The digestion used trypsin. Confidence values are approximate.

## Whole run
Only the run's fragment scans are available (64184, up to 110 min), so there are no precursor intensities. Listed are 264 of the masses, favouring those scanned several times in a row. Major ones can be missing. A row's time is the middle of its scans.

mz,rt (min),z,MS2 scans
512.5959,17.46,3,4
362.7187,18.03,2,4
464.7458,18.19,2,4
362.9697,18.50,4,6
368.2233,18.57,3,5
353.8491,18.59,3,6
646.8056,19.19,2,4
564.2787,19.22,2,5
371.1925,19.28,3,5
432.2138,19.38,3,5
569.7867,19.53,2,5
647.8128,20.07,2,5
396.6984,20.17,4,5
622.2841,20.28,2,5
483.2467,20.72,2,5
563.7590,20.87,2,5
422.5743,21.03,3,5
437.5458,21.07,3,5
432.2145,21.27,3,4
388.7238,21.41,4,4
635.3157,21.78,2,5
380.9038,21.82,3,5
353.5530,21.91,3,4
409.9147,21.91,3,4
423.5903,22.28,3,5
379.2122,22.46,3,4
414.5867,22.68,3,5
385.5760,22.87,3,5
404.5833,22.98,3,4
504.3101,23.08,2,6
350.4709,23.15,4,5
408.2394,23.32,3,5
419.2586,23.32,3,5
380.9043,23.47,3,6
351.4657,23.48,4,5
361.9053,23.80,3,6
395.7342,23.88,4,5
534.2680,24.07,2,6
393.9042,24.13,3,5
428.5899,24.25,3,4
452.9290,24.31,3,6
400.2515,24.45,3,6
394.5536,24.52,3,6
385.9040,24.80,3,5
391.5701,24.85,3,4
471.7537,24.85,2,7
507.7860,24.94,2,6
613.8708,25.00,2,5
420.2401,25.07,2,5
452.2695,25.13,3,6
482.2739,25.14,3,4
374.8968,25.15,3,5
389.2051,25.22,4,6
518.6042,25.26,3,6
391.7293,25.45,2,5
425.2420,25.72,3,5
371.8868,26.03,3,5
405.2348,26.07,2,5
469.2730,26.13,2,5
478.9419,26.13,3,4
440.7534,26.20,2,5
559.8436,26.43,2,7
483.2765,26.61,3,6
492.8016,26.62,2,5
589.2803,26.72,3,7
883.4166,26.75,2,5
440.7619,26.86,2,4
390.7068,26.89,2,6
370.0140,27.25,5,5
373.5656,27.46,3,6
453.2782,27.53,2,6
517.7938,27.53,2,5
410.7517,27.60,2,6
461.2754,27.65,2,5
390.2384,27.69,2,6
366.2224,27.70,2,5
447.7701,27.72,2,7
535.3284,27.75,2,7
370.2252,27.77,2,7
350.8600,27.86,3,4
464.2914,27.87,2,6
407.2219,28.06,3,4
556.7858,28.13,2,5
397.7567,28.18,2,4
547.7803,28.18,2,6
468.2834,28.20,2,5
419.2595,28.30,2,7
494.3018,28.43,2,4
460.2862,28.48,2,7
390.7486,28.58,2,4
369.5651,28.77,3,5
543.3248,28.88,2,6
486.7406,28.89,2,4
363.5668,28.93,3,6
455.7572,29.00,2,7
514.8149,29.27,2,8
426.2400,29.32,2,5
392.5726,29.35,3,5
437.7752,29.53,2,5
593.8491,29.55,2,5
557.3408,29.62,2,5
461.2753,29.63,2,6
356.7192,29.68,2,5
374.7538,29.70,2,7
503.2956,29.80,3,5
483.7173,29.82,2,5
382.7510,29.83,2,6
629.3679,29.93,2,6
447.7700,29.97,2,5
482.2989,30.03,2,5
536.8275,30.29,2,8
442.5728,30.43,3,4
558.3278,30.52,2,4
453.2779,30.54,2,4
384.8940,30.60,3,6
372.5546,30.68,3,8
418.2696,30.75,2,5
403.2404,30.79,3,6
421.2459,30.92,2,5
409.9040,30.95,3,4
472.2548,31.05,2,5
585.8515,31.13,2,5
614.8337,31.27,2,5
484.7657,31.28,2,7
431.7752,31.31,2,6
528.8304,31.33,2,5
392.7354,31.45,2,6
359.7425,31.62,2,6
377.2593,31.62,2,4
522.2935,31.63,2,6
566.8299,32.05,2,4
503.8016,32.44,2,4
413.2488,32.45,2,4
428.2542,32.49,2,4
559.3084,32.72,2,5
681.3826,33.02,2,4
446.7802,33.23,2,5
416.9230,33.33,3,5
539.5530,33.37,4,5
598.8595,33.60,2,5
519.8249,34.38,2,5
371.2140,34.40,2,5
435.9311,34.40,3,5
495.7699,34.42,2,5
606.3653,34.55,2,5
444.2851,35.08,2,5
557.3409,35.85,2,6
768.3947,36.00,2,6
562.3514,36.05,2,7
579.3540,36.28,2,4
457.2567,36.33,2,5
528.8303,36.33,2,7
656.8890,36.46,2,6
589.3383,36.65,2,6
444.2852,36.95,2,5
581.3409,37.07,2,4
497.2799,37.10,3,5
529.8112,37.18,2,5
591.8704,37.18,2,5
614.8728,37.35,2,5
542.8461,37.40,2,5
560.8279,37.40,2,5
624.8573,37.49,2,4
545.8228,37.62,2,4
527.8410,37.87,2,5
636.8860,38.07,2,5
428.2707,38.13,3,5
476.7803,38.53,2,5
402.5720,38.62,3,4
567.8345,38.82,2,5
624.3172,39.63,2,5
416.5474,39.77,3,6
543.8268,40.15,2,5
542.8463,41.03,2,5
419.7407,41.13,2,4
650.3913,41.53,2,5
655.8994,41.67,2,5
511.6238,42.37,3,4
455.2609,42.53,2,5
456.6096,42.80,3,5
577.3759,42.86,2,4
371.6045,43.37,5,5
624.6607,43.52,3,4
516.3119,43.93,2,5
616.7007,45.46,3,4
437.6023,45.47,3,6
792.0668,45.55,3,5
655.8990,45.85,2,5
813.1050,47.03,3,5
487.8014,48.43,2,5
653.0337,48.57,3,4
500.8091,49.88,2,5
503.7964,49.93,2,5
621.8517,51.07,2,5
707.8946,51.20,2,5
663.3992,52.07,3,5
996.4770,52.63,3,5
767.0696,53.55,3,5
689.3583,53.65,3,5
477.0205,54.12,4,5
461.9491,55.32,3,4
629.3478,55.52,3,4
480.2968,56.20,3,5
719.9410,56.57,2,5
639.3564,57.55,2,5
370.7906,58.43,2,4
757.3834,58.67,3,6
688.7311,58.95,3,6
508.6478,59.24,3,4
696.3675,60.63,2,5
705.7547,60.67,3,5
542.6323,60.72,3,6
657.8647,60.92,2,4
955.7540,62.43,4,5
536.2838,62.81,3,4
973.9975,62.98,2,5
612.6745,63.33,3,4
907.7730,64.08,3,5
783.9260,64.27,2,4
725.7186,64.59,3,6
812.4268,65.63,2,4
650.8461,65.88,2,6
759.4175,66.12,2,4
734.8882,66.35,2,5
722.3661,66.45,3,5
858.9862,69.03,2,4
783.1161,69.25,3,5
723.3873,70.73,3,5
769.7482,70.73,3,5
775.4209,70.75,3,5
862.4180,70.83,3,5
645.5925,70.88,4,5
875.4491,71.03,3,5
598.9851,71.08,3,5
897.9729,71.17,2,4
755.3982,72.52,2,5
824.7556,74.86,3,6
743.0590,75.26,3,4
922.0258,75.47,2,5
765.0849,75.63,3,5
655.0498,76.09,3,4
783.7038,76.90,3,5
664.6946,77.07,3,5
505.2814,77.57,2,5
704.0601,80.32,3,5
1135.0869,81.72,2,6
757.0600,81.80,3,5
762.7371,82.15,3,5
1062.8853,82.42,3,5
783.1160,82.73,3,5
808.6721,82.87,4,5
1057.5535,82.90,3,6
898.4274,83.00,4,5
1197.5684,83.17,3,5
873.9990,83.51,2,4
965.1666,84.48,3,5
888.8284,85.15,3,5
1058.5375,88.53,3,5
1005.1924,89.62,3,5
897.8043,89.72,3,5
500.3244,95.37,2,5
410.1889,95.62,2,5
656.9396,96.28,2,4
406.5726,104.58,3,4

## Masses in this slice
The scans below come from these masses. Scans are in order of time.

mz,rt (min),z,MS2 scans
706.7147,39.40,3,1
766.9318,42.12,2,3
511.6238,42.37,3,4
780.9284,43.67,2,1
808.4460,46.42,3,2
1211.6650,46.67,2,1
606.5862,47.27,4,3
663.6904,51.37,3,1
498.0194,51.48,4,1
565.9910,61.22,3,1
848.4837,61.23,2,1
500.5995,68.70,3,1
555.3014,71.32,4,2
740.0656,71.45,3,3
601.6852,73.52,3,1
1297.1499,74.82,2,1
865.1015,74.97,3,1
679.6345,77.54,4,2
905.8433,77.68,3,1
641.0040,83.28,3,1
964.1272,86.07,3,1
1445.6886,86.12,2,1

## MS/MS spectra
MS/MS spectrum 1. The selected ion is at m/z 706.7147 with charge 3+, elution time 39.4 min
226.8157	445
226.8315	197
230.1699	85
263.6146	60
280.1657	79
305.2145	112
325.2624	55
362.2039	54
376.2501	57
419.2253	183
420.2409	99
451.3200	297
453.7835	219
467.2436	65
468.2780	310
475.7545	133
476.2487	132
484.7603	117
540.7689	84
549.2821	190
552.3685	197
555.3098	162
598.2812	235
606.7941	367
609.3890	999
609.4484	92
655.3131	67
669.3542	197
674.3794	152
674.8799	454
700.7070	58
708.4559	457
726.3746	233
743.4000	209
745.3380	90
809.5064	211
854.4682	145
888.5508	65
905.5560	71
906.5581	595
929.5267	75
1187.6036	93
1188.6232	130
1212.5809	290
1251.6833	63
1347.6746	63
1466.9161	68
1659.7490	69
Hits:
1) YSNGK[TMTpro]NEDPTVGTK[TMTpro] | 0.99
Ion assignments: 451.3200 (y1) | 552.3685 (y2) | 609.3890 (y3) | 708.4559 (y4) | 809.5064 (y5) | 906.5581 (y6) | 453.7835 (y6 2+) | 854.4682 (b5) | 484.7603 (b6 2+) | 549.2821 (b7 2+) | 1212.5809 (b8) | 606.7941 (b8 2+) | 888.5508 (y6-H2O) | 419.2253 (b5-NH3 2+) | 475.7545 (b6-H2O 2+) | 476.2487 (b6-NH3 2+) | 540.7689 (b7-NH3 2+) | 598.2812 (b8-NH3 2+) | 700.7070 (p-H2O 3+) | 305.2145 (whole tag)

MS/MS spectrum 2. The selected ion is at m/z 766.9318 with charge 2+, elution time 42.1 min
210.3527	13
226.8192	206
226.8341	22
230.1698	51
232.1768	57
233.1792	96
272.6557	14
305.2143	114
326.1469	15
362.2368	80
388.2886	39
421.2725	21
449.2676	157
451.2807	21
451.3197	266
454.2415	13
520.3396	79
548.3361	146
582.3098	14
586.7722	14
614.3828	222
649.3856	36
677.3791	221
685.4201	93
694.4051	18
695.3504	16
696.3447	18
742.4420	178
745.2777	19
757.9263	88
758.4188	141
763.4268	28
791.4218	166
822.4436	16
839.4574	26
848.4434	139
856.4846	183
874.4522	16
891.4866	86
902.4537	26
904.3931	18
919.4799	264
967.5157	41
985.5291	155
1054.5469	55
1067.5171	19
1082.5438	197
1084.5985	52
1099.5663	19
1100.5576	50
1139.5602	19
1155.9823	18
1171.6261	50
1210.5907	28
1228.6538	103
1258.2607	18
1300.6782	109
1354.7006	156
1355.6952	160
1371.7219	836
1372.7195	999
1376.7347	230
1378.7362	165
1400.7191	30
Hits:
1) [TMTpro]-GSVENGAYK[TMTpro] | 0.99
Ion assignments: 451.3197 (y1) | 614.3828 (y2) | 685.4201 (y3) | 742.4420 (y4) | 856.4846 (y5) | 985.5291 (y6) | 1084.5985 (y7) | 1171.6261 (y8) | 362.2368 (b1) | 449.2676 (b2) | 548.3361 (b3) | 677.3791 (b4) | 791.4218 (b5) | 848.4434 (b6) | 919.4799 (b7) | 1082.5438 (b8) | 839.4574 (y5-NH3) | 967.5157 (y6-H2O) | 902.4537 (b7-NH3) | 421.2725 (a2) | 520.3396 (a3) | 649.3856 (a4) | 763.4268 (a5) | 891.4866 (a7) | 1054.5469 (a8) | 757.9263 (p-H2O 2+) | 758.4188 (p-NH3 2+) | 305.2143 (whole tag)

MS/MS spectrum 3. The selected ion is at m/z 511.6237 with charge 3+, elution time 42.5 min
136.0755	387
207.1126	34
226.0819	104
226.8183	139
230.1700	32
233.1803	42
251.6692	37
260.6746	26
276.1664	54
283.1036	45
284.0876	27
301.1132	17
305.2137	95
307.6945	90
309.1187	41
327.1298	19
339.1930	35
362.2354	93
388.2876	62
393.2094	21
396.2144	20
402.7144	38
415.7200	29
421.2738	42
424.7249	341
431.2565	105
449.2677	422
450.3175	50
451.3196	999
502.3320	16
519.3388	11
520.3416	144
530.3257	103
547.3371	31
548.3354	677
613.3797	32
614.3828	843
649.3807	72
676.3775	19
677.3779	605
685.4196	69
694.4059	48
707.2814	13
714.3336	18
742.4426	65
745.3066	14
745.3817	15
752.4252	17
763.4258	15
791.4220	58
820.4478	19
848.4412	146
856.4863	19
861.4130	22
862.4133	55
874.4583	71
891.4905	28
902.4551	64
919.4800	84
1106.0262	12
The same neutral mass as scan 2, in a different charge state and at about the same time. The peaks in common include that scan's b5, b6, b7, y1, y2, y3, y4 and y5.
Hits:
1) [TMTpro]-GSVENGAYK[TMTpro] | 0.99
Ion assignments: 451.3196 (y1) | 614.3828 (y2) | 307.6945 (y2 2+) | 685.4196 (y3) | 742.4426 (y4) | 856.4863 (y5) | 362.2354 (b1) | 449.2677 (b2) | 548.3354 (b3) | 677.3779 (b4) | 791.4220 (b5) | 848.4412 (b6) | 919.4800 (b7) | 431.2565 (b2-H2O) | 530.3257 (b3-H2O) | 902.4551 (b7-NH3) | 421.2738 (a2) | 520.3416 (a3) | 649.3807 (a4) | 763.4258 (a5) | 820.4478 (a6) | 891.4905 (a7) | 283.1036 (int ENG-H2O) | 301.1132 (int ENG) | 136.0755 (immonium Y) | 305.2137 (whole tag)

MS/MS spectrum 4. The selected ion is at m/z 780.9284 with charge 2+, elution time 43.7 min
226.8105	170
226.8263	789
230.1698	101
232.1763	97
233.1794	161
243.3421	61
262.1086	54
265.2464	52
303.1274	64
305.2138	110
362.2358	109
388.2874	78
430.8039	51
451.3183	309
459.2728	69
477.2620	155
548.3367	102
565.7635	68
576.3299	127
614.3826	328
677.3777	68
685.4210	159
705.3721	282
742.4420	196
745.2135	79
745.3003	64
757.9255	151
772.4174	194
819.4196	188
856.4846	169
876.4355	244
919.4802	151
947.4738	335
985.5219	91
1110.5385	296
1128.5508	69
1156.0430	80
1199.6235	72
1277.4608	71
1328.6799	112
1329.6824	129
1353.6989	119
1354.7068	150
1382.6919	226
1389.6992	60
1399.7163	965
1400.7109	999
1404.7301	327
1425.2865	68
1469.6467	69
Against scan 3, this peptide measures about 27.99 Da heavier. The peaks in common include that scan's b1, y1, y2, y3, y4 and y5. Moved by the same mass: scan 3's b2 to 477.2620, b3 to 576.3299, b4 to 705.3721, b5 to 819.4196, b6 to 876.4355.
Hits:
1) [TMTpro]-GS[Formyl]VENGAYK[TMTpro] | 0.90
Ion assignments: 451.3183 (y1) | 614.3826 (y2) | 685.4210 (y3) | 742.4420 (y4) | 856.4846 (y5) | 985.5219 (y6) | 1199.6235 (y8) | 362.2358 (b1) | 477.2620 (b2) | 576.3299 (b3) | 705.3721 (b4) | 819.4196 (b5) | 876.4355 (b6) | 947.4738 (b7) | 1110.5385 (b8) | 548.3367 (a3) | 677.3777 (a4) | 919.4802 (a7) | 772.4174 (p-NH3 2+) | 305.2138 (whole tag)

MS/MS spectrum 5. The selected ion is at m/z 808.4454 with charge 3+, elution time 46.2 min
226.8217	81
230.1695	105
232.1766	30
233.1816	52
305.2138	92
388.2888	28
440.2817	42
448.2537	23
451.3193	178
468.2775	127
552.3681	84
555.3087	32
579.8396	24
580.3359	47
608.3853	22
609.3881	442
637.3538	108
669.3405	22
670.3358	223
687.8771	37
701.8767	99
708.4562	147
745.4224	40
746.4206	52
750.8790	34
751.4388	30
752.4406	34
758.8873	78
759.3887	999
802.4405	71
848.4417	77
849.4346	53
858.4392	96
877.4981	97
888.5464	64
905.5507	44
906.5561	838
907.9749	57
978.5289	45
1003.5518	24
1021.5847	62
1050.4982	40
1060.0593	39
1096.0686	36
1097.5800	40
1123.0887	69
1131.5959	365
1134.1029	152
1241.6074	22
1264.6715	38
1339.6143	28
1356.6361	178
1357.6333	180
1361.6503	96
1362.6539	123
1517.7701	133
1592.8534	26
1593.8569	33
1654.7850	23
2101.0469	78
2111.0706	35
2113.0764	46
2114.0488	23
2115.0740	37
Relative to scan 1, this peptide measures about 305.19 Da heavier. The peaks in common include that scan's y1, y2, y3, y4 and y6. Shifted by that mass, divided by the ion's charge: scan 1's b6 2+ to 637.3538, b7 2+ to 701.8767, b8 to 1517.7701, b8 2+ to 759.3887.
Hits:
1) [TMTpro]-YSN[Deamidated]GK[TMTpro]NEDPTVGTK[TMTpro] | 0.99
Ion assignments: 451.3193 (y1) | 552.3681 (y2) | 609.3881 (y3) | 708.4562 (y4) | 906.5561 (y6) | 1021.5847 (y7) | 1264.6715 (y9) | 877.4981 (y11 2+) | 978.5289 (y13 2+) | 468.2775 (b1) | 555.3087 (b2) | 670.3358 (b3) | 580.3359 (b5 2+) | 637.3538 (b6 2+) | 701.8767 (b7 2+) | 1517.7701 (b8) | 759.3887 (b8 2+) | 858.4392 (b10 2+) | 907.9749 (b11 2+) | 888.5464 (y6-H2O) | 750.8790 (b8-NH3 2+) | 849.4346 (b10-H2O 2+) | 440.2817 (a1) | 802.4405 (p-H2O 3+) | 305.2138 (whole tag)

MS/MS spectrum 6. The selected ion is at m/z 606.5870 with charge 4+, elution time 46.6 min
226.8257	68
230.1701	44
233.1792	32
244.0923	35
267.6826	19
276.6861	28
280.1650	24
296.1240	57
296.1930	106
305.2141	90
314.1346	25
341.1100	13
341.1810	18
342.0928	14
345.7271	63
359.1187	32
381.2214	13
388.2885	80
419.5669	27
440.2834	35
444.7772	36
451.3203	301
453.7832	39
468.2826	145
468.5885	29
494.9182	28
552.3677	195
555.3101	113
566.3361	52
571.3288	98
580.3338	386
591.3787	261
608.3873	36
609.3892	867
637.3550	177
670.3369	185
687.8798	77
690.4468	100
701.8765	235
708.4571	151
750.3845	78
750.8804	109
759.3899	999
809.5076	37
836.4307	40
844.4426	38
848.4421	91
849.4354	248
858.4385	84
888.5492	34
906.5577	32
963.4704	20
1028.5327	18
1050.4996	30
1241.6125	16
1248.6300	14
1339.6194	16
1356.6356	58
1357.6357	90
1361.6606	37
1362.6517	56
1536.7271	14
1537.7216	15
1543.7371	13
Same neutral mass as scan 5, at another charge and at about the same time. Shared peaks include that scan's b7 2+, b8 2+, b10 2+, y1, y2, y3, y4 and y6.
Hits:
1) [TMTpro]-YSN[Deamidated]GK[TMTpro]NEDPTVGTK[TMTpro] | 0.99
Ion assignments: 451.3203 (y1) | 552.3677 (y2) | 276.6861 (y2 2+) | 609.3892 (y3) | 708.4571 (y4) | 809.5076 (y5) | 906.5577 (y6) | 453.7832 (y6 2+) | 468.2826 (b1) | 555.3101 (b2) | 670.3369 (b3) | 580.3338 (b5 2+) | 637.3550 (b6 2+) | 701.8765 (b7 2+) | 759.3899 (b8 2+) | 858.4385 (b10 2+) | 267.6826 (y2-H2O 2+) | 591.3787 (y3-H2O) | 296.1930 (y3-H2O 2+) | 690.4468 (y4-H2O) | 345.7271 (y4-H2O 2+) | 888.5492 (y6-H2O) | 444.7772 (y6-H2O 2+) | 571.3288 (b5-H2O 2+) | 750.3845 (b8-H2O 2+) | 750.8804 (b8-NH3 2+) | 849.4354 (b10-H2O 2+) | 440.2834 (a1) | 244.0923 (int NE) | 296.1240 (int DPT-H2O) | 314.1346 (int DPT) | 341.1100 (int NED-H2O) | 359.1187 (int NED) | 305.2141 (whole tag)

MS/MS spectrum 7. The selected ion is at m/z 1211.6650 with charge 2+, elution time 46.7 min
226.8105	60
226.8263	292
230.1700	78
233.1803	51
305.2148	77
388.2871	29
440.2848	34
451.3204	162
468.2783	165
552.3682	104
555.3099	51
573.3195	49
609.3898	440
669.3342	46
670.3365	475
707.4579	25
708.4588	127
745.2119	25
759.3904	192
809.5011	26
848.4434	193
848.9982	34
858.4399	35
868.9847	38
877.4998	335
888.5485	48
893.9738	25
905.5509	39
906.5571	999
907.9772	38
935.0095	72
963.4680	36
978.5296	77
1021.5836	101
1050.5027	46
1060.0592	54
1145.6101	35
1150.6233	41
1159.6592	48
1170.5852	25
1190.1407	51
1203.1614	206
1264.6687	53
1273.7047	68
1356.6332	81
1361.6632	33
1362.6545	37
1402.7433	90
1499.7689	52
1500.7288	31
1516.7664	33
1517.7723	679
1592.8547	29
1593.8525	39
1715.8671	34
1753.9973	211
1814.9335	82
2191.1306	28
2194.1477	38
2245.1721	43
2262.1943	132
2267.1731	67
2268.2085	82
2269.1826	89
Compared with scan 1, the neutral mass is about 304.19 Da heavier. Recurring here: scan 1's y1, y2, y3, y4, y5 and y6.
Hits:
1) [TMTpro]-YSNGK[TMTpro]NEDPTVGTK[TMTpro] | 0.90
Ion assignments: 451.3204 (y1) | 552.3682 (y2) | 609.3898 (y3) | 708.4588 (y4) | 809.5011 (y5) | 906.5571 (y6) | 1021.5836 (y7) | 1150.6233 (y8) | 1264.6687 (y9) | 848.9982 (y10 2+) | 1753.9973 (y11) | 877.4998 (y11 2+) | 468.2783 (b1) | 555.3099 (b2) | 888.5485 (y6-H2O) | 868.9847 (y11-NH3 2+) | 1499.7689 (b8-NH3) | 440.2848 (a1) | 1203.1614 (p-NH3 2+) | 305.2148 (whole tag)

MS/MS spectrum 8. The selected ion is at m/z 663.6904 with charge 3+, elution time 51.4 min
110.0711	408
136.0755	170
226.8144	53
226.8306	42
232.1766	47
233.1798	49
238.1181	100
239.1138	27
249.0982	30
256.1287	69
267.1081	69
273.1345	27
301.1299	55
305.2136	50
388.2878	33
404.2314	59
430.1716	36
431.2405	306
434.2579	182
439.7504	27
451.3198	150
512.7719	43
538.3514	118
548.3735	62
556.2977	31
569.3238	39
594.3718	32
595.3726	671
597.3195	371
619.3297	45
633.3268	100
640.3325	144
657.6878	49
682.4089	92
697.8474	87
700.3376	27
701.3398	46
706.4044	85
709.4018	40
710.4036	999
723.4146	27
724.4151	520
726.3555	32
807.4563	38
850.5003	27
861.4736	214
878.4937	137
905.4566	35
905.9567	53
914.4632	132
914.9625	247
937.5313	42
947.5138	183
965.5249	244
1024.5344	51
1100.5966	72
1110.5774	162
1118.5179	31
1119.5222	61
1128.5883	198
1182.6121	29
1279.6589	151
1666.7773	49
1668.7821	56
Hits:
1) [TMTpro]-EYLPASYHEGSK[TMTpro] | 0.99
Ion assignments: 451.3198 (y1) | 538.3514 (y2) | 595.3726 (y3) | 724.4151 (y4) | 861.4736 (y5) | 431.2405 (y5 2+) | 1024.5344 (y6) | 512.7719 (y6 2+) | 1182.6121 (y8) | 1279.6589 (y9) | 640.3325 (y9 2+) | 434.2579 (b1) | 597.3195 (b2) | 710.4036 (b3) | 807.4563 (b4) | 878.4937 (b5) | 965.5249 (b6) | 1128.5883 (b7) | 633.3268 (b8 2+) | 697.8474 (b9 2+) | 726.3555 (b10 2+) | 706.4044 (y4-H2O) | 947.5138 (b6-H2O) | 1110.5774 (b7-H2O) | 569.3238 (a2) | 682.4089 (a3) | 850.5003 (a5) | 937.5313 (a6) | 1100.5966 (a7) | 657.6878 (p-H2O 3+) | 238.1181 (int PAS-H2O) | 239.1138 (int HE-CO) | 249.0982 (int HE-H2O) | 256.1287 (int PAS) | 267.1081 (int HE) | 273.1345 (int YH-CO) | 301.1299 (int YH) | 430.1716 (int YHE) | 110.0711 (immonium H) | 136.0755 (immonium Y) | 305.2136 (whole tag)

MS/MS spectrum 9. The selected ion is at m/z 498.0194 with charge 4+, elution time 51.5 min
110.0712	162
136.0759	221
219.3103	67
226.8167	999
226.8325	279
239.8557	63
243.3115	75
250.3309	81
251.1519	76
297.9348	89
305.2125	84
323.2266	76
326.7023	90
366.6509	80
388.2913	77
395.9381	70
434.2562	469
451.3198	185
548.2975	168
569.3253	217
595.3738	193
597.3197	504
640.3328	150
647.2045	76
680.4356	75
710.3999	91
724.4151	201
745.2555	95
The same neutral mass as scan 8, at another charge and at about the same time. The peaks in common include that scan's b1, b2, b3, y1, y3, y4 and y9 2+.
Hits:
1) [TMTpro]-EYLPASYHEGSK[TMTpro] | 0.99
Ion assignments: 451.3198 (y1) | 595.3738 (y3) | 724.4151 (y4) | 640.3328 (y9 2+) | 434.2562 (b1) | 597.3197 (b2) | 710.3999 (b3) | 569.3253 (a2) | 110.0712 (immonium H) | 136.0759 (immonium Y) | 305.2125 (whole tag)

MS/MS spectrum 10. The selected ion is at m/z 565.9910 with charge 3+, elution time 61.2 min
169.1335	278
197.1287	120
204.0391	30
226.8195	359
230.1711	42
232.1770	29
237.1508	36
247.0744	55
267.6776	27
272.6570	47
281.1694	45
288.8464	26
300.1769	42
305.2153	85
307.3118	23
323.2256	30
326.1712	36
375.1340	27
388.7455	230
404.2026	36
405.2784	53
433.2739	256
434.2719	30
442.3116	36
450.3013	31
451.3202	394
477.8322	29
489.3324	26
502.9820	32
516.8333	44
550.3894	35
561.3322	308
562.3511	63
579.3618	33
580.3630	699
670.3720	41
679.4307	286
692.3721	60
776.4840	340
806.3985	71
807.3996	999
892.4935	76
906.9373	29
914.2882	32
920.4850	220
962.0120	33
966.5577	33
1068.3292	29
Hits:
1) [TMTpro]-QQMDLPVEK[TMTpro] | 0.99
Ion assignments: 451.3202 (y1) | 580.3630 (y2) | 679.4307 (y3) | 776.4840 (y4) | 388.7455 (y4 2+) | 433.2739 (b1) | 561.3322 (b2) | 692.3721 (b3) | 807.3996 (b4) | 920.4850 (b5) | 562.3511 (y2-H2O) | 405.2784 (a1) | 892.4935 (a5) | 169.1335 (int PV-CO) | 197.1287 (int PV) | 247.0744 (int MD) | 326.1712 (int DLP) | 375.1340 (int QMD) | 305.2153 (whole tag)

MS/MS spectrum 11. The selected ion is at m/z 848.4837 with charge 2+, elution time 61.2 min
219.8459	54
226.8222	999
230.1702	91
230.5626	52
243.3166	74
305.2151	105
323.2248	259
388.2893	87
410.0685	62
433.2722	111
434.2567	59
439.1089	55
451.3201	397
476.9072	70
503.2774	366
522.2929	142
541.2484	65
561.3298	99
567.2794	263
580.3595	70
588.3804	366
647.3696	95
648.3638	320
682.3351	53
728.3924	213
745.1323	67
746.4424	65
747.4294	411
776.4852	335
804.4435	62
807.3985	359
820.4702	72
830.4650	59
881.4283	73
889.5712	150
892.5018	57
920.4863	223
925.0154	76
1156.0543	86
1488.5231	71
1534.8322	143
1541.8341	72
Same neutral mass as scan 10, at another charge and at about the same time. Recurring here: that scan's b1, b2, b4, b5, y1, y2 and y4.
Hits:
1) [TMTpro]-QQMDLPVEK[TMTpro] | 0.99
Ion assignments: 451.3201 (y1) | 580.3595 (y2) | 776.4852 (y4) | 889.5712 (y5) | 433.2722 (b1) | 561.3298 (b2) | 807.3985 (b4) | 920.4863 (b5) | 305.2151 (whole tag)

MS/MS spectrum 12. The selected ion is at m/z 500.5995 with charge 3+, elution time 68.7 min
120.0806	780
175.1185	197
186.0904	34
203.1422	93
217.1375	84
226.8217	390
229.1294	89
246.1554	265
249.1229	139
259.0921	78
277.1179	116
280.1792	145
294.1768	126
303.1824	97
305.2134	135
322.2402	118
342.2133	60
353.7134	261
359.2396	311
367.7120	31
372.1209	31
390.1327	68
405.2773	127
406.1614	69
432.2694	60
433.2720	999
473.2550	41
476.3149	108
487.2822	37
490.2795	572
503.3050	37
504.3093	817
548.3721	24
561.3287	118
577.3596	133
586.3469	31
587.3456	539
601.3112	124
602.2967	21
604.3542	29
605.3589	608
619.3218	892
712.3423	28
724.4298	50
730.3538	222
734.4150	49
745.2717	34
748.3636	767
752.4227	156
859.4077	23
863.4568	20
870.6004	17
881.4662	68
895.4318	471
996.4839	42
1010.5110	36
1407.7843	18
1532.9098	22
Hits:
1) [TMTpro]-QATFEEMIAR | 0.99
Ion assignments: 175.1185 (y1) | 246.1554 (y2) | 359.2396 (y3) | 490.2795 (y4) | 619.3218 (y5) | 748.3636 (y6) | 895.4318 (y7) | 996.4839 (y8) | 433.2720 (b1) | 504.3093 (b2) | 605.3589 (b3) | 752.4227 (b4) | 881.4662 (b5) | 1010.5110 (b6) | 229.1294 (y2-NH3) | 342.2133 (y3-NH3) | 473.2550 (y4-NH3) | 601.3112 (y5-H2O) | 602.2967 (y5-NH3) | 730.3538 (y6-H2O) | 487.2822 (b2-NH3) | 587.3456 (b3-H2O) | 734.4150 (b4-H2O) | 863.4568 (b5-H2O) | 405.2773 (a1) | 476.3149 (a2) | 577.3596 (a3) | 724.4298 (a4) | 249.1229 (int TF) | 259.0921 (int EE) | 277.1179 (int FE) | 372.1209 (int EEM-H2O) | 390.1327 (int EEM) | 406.1614 (int FEE) | 120.0806 (immonium F) | 305.2134 (whole tag)

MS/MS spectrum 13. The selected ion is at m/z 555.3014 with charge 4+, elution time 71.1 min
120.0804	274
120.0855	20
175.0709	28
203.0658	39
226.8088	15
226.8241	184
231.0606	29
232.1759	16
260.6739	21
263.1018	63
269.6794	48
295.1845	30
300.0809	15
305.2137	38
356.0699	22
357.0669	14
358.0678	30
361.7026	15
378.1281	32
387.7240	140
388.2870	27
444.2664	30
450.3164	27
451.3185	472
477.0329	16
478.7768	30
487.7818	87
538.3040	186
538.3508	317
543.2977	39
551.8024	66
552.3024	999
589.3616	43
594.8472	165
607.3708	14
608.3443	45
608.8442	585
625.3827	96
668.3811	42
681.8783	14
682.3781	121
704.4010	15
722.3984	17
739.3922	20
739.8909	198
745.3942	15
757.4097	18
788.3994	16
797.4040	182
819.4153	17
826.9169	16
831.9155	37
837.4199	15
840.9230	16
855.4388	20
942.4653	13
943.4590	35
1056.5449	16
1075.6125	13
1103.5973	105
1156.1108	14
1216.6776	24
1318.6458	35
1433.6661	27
Hits:
1) [TMTpro]-TRPDLSEIFDDSSK[TMTpro] | 0.99
Ion assignments: 451.3185 (y1) | 538.3508 (y2) | 269.6794 (y2 2+) | 625.3827 (y3) | 855.4388 (y5) | 387.7240 (b4 2+) | 444.2664 (b5 2+) | 487.7818 (b6 2+) | 1103.5973 (b7) | 552.3024 (b7 2+) | 1216.6776 (b8) | 608.8442 (b8 2+) | 682.3781 (b9 2+) | 739.8909 (b10 2+) | 797.4040 (b11 2+) | 840.9230 (b12 2+) | 260.6739 (y2-H2O 2+) | 607.3708 (y3-H2O) | 722.3984 (y4-H2O) | 361.7026 (y4-H2O 2+) | 837.4199 (y5-H2O) | 757.4097 (b4-NH3) | 478.7768 (b6-H2O 2+) | 543.2977 (b7-H2O 2+) | 788.3994 (b11-H2O 2+) | 831.9155 (b12-H2O 2+) | 175.0709 (int SS) | 203.0658 (int DS) | 231.0606 (int DD) | 263.1018 (int FD) | 378.1281 (int FDD) | 120.0804 (immonium F) | 305.2137 (whole tag)

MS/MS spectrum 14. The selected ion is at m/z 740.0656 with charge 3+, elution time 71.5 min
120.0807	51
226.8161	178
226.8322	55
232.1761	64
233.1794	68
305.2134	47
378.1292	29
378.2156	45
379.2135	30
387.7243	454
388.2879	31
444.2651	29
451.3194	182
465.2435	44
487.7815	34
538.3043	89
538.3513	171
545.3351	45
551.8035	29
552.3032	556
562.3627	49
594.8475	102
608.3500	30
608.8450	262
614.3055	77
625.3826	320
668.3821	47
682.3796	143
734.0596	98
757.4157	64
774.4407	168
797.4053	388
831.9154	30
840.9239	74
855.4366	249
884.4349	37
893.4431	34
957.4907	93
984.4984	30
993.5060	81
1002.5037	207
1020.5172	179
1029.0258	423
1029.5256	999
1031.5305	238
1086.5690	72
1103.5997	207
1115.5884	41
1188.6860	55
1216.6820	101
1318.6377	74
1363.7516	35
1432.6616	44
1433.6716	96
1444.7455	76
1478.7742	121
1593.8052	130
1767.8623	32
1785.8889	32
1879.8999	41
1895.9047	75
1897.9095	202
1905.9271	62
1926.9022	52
Same neutral mass as scan 13, in a different charge state and at about the same time. Shared peaks include scan 13's b8 2+, b9 2+, b11 2+, b12 2+, y1, y2, y3 and y5.
Hits:
1) [TMTpro]-TRPDLSEIFDDSSK[TMTpro] | 0.99
Ion assignments: 451.3194 (y1) | 538.3513 (y2) | 625.3826 (y3) | 855.4366 (y5) | 1002.5037 (y6) | 1115.5884 (y7) | 1444.7455 (y10) | 562.3627 (b2) | 774.4407 (b4) | 387.7243 (b4 2+) | 444.2651 (b5 2+) | 487.7815 (b6 2+) | 1103.5997 (b7) | 552.3032 (b7 2+) | 1216.6820 (b8) | 608.8450 (b8 2+) | 1363.7516 (b9) | 682.3796 (b9 2+) | 1478.7742 (b10) | 1593.8052 (b11) | 797.4053 (b11 2+) | 840.9239 (b12 2+) | 1767.8623 (b13) | 884.4349 (b13 2+) | 608.3500 (y3-NH3) | 984.4984 (y6-H2O) | 614.3055 (y8-NH3 2+) | 545.3351 (b2-NH3) | 757.4157 (b4-NH3) | 379.2135 (b4-NH3 2+) | 1086.5690 (b7-NH3) | 831.9154 (b12-H2O 2+) | 1188.6860 (a8) | 734.0596 (p-H2O 3+) | 378.1292 (int FDD) | 120.0807 (immonium F) | 305.2134 (whole tag)

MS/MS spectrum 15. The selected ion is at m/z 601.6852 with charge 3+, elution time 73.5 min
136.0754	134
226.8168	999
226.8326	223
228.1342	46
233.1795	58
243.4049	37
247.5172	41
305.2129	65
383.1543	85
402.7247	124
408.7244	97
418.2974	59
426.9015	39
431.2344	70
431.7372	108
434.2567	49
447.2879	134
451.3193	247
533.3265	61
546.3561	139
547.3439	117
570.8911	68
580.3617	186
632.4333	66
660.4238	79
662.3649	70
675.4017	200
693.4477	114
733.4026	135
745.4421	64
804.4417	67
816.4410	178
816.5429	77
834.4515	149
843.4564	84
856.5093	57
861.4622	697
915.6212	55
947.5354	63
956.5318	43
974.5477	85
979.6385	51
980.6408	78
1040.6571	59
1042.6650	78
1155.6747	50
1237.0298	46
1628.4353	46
Hits:
1) [TMTpro]-VEEATIYLEK[TMTpro] | 0.99
Ion assignments: 451.3193 (y1) | 580.3617 (y2) | 693.4477 (y3) | 856.5093 (y4) | 533.3265 (b2) | 662.3649 (b3) | 733.4026 (b4) | 834.4515 (b5) | 947.5354 (b6) | 816.4410 (b5-H2O) | 136.0754 (immonium Y) | 305.2129 (whole tag)

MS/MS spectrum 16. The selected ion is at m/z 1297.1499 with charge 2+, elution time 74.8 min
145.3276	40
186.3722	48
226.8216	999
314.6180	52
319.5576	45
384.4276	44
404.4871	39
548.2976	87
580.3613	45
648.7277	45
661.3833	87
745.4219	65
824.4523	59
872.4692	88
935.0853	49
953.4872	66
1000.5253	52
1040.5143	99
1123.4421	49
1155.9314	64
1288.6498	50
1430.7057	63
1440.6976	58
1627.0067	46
Hits:
1) [TMTpro]-NELYESINYYQYEEK[TMTpro] | 0.99
Ion assignments: 580.3613 (y2) | 872.4692 (y4) | 1000.5253 (y5) | 1440.6976 (y8) | 548.2976 (b2) | 661.3833 (b3) | 824.4523 (b4) | 953.4872 (b5) | 1040.5143 (b6) | 1430.7057 (b9) | 1288.6498 (p-NH3 2+)

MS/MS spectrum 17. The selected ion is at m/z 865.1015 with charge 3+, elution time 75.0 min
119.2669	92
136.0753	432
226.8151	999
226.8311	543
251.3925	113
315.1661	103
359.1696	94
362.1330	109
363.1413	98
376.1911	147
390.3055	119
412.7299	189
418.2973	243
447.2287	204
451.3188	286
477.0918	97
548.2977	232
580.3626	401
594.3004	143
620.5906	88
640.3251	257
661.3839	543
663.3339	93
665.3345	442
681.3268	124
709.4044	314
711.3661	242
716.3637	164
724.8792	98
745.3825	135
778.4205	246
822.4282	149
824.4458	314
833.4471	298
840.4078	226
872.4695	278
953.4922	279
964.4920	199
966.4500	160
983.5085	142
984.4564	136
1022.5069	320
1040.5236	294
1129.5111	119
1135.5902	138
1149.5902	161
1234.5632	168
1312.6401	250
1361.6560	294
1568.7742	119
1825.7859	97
Same neutral mass as scan 16, at another charge and at about the same time. The peaks in common include that scan's b2, b3, b4, b5, b6, y2 and y4.
Hits:
1) [TMTpro]-NELYESINYYQYEEK[TMTpro] | 0.99
Ion assignments: 451.3188 (y1) | 580.3626 (y2) | 709.4044 (y3) | 872.4695 (y4) | 548.2977 (b2) | 661.3839 (b3) | 824.4458 (b4) | 953.4922 (b5) | 1040.5236 (b6) | 983.5085 (y5-NH3) | 1022.5069 (b6-H2O) | 1135.5902 (b7-H2O) | 315.1661 (int SIN) | 136.0753 (immonium Y)
Looks chimeric with: [TMTpro]-GYDAEGSYSPDGQWIAFASNR, 3+, precursor 865.74. Ions: 376.1911 (y3) | 447.2287 (y4) | 594.3004 (y5) | 640.3251 (b3) | 665.3345 (y6) | 711.3661 (b4) | 778.4205 (y7) | 840.4078 (b5) | 984.4564 (b7) | 1361.6560 (y12)

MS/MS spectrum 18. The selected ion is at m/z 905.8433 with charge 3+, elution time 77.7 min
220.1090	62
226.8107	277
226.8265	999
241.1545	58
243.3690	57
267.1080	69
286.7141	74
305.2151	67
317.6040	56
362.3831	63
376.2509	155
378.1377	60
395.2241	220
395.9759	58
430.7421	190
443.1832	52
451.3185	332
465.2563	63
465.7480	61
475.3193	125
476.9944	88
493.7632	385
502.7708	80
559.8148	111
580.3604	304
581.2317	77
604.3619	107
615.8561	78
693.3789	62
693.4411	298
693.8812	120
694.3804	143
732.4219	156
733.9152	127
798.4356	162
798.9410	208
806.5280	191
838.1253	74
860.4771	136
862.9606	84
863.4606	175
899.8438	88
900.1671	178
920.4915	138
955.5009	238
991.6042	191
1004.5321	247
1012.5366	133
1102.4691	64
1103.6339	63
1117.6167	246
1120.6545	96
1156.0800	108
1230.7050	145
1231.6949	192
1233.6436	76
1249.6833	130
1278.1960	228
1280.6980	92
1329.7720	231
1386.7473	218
Hits:
1) [TMTpro]-AVEQGASGLLVHEENALIEK[TMTpro] | 0.99
Ion assignments: 451.3185 (y1) | 580.3604 (y2) | 693.4411 (y3) | 806.5280 (y4) | 991.6042 (y6) | 1120.6545 (y7) | 1249.6833 (y8) | 1386.7473 (y9) | 693.8812 (y9 2+) | 376.2509 (b1) | 475.3193 (b2) | 604.3619 (b3) | 732.4219 (b4) | 860.4771 (b6) | 1004.5321 (b8) | 1117.6167 (b9) | 1230.7050 (b10) | 1329.7720 (b11) | 733.9152 (b12 2+) | 798.4356 (b13 2+) | 862.9606 (b14 2+) | 955.5009 (b16 2+) | 1103.6339 (y7-NH3) | 1231.6949 (y8-H2O) | 899.8438 (p-H2O 3+) | 900.1671 (p-NH3 3+) | 267.1080 (int HE) | 305.2151 (whole tag) | 694.3804 (y9 2+ 13C) | 798.9410 (b13 2+ 13C)

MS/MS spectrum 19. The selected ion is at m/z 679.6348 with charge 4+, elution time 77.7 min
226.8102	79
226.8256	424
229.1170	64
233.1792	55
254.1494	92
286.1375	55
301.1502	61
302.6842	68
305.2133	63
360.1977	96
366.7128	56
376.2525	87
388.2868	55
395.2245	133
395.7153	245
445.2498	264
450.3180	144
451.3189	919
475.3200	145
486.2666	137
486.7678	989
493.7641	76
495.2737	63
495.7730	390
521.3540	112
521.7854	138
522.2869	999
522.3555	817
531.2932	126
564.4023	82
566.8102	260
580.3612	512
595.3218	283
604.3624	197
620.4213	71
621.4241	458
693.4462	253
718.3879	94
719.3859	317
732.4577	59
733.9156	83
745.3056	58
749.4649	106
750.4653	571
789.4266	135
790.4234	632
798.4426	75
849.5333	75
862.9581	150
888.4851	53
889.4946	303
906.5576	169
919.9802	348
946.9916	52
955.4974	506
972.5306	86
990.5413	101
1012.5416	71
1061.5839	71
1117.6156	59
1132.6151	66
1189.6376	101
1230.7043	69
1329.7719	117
The same neutral mass as scan 18, at another charge and at about the same time. Recurring here: scan 18's b11, b12 2+, b13 2+, b14 2+, b16 2+, y1, y2 and y3.
Hits:
1) [TMTpro]-AVEQGASGLLVHEENALIEK[TMTpro] | 0.99
Ion assignments: 451.3189 (y1) | 580.3612 (y2) | 693.4462 (y3) | 376.2525 (b1) | 475.3200 (b2) | 604.3624 (b3) | 1117.6156 (b9) | 1230.7043 (b10) | 1329.7719 (b11) | 733.9156 (b12 2+) | 798.4426 (b13 2+) | 862.9581 (b14 2+) | 919.9802 (b15 2+) | 955.4974 (b16 2+) | 789.4266 (b13-H2O 2+) | 946.9916 (b16-NH3 2+) | 305.2133 (whole tag)
Looks chimeric with: [TMTpro]-DIADAVTAAGVEVAK[TMTpro], 3+, precursor 680.06. Ions: 522.3555 (y2) | 621.4241 (y3) | 719.3859 (b4) | 750.4653 (y4) | 790.4234 (b5) | 849.5333 (y5) | 889.4946 (b6) | 906.5576 (y6) | 990.5413 (b7) | 1061.5839 (b8) | 1132.6151 (b9) | 1189.6376 (b10)

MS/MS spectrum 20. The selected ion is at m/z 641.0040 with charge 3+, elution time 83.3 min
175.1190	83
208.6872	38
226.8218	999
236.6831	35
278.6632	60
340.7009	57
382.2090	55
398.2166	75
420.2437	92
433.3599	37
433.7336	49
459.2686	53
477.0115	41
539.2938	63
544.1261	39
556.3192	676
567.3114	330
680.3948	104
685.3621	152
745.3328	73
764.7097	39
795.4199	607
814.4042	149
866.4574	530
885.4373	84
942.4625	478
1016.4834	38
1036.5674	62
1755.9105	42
Hits:
1) [TMTpro]-DFLDALGAEEPGLNR | 0.99
Ion assignments: 175.1190 (y1) | 459.2686 (y4) | 556.3192 (y5) | 278.6632 (y5 2+) | 685.3621 (y6) | 814.4042 (y7) | 885.4373 (y8) | 942.4625 (y9) | 420.2437 (b1) | 567.3114 (b2) | 680.3948 (b3) | 795.4199 (b4) | 866.4574 (b5) | 1036.5674 (b7) | 539.2938 (y5-NH3) | 382.2090 (int PGLN)

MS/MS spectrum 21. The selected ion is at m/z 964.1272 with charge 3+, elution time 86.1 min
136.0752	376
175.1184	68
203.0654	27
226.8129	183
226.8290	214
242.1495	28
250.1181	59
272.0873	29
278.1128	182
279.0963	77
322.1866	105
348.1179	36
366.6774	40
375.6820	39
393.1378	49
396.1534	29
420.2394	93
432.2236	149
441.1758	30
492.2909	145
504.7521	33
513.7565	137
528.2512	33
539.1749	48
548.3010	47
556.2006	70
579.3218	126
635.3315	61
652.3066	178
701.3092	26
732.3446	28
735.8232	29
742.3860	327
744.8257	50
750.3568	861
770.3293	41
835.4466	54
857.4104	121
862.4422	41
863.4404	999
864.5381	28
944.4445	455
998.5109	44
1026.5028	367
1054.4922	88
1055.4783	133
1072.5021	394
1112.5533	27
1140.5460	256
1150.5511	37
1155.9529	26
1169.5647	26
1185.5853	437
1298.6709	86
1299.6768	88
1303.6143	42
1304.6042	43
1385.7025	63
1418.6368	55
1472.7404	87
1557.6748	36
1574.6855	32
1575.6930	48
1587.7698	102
Hits:
1) [TMTpro]-DQSDIYNYDSSLLQSDYSGLFR | 0.99
Ion assignments: 175.1184 (y1) | 322.1866 (y2) | 492.2909 (y4) | 579.3218 (y5) | 742.3860 (y6) | 857.4104 (y7) | 944.4445 (y8) | 1072.5021 (y9) | 1185.5853 (y10) | 1298.6709 (y11) | 1385.7025 (y12) | 1472.7404 (y13) | 1587.7698 (y14) | 420.2394 (b1) | 548.3010 (b2) | 635.3315 (b3) | 750.3568 (b4) | 863.4404 (b5) | 1026.5028 (b6) | 1140.5460 (b7) | 1303.6143 (b8) | 1418.6368 (b9) | 1054.4922 (y9-H2O) | 1055.4783 (y9-NH3) | 732.3446 (b4-H2O) | 1574.6855 (b11-H2O) | 835.4466 (a5) | 998.5109 (a6) | 1112.5533 (a7) | 203.0654 (int SD) | 242.1495 (int LQ) | 250.1181 (int YN-CO) | 278.1128 (int YN) | 279.0963 (int YD) | 393.1378 (int NYD) | 441.1758 (int YNY) | 556.2006 (int YNYD) | 136.0752 (immonium Y) | 1299.6768 (y11 13C) | 1575.6930 (b11-H2O 13C)

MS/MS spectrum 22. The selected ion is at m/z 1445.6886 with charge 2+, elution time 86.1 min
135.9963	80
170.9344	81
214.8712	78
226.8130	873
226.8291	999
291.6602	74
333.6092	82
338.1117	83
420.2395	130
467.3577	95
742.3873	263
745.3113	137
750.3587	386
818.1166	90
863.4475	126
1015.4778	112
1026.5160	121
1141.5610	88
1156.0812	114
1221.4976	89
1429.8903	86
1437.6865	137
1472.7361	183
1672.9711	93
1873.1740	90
The same neutral mass as scan 21, in a different charge state and at about the same time. Recurring here: that scan's b1, b4, b5, b6, y6 and y13.
Hits:
1) [TMTpro]-DQSDIYNYDSSLLQSDYSGLFR | 0.90
Ion assignments: 742.3873 (y6) | 1472.7361 (y13) | 420.2395 (b1) | 750.3587 (b4) | 863.4475 (b5) | 1026.5160 (b6)

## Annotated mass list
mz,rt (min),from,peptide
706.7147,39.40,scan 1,YSNGK[TMTpro]NEDPTVGTK[TMTpro]
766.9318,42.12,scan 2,[TMTpro]-GSVENGAYK[TMTpro]
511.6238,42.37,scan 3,[TMTpro]-GSVENGAYK[TMTpro]
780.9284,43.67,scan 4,[TMTpro]-GS[Formyl]VENGAYK[TMTpro]
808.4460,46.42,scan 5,[TMTpro]-YSN[Deamidated]GK[TMTpro]NEDPTVGTK[TMTpro]
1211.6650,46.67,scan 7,[TMTpro]-YSNGK[TMTpro]NEDPTVGTK[TMTpro]
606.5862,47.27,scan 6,[TMTpro]-YSN[Deamidated]GK[TMTpro]NEDPTVGTK[TMTpro]
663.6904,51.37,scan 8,[TMTpro]-EYLPASYHEGSK[TMTpro]
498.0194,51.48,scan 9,[TMTpro]-EYLPASYHEGSK[TMTpro]
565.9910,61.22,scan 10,[TMTpro]-QQMDLPVEK[TMTpro]
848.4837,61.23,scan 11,[TMTpro]-QQMDLPVEK[TMTpro]
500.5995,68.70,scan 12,[TMTpro]-QATFEEMIAR
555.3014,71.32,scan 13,[TMTpro]-TRPDLSEIFDDSSK[TMTpro]
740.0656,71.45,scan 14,[TMTpro]-TRPDLSEIFDDSSK[TMTpro]
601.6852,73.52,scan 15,[TMTpro]-VEEATIYLEK[TMTpro]
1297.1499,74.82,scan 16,[TMTpro]-NELYESINYYQYEEK[TMTpro]
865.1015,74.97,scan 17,[TMTpro]-NELYESINYYQYEEK[TMTpro]
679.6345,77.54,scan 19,[TMTpro]-AVEQGASGLLVHEENALIEK[TMTpro]
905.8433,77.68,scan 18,[TMTpro]-AVEQGASGLLVHEENALIEK[TMTpro]
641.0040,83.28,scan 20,[TMTpro]-DFLDALGAEEPGLNR
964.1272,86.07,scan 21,[TMTpro]-DQSDIYNYDSSLLQSDYSGLFR
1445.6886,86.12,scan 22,[TMTpro]-DQSDIYNYDSSLLQSDYSGLFR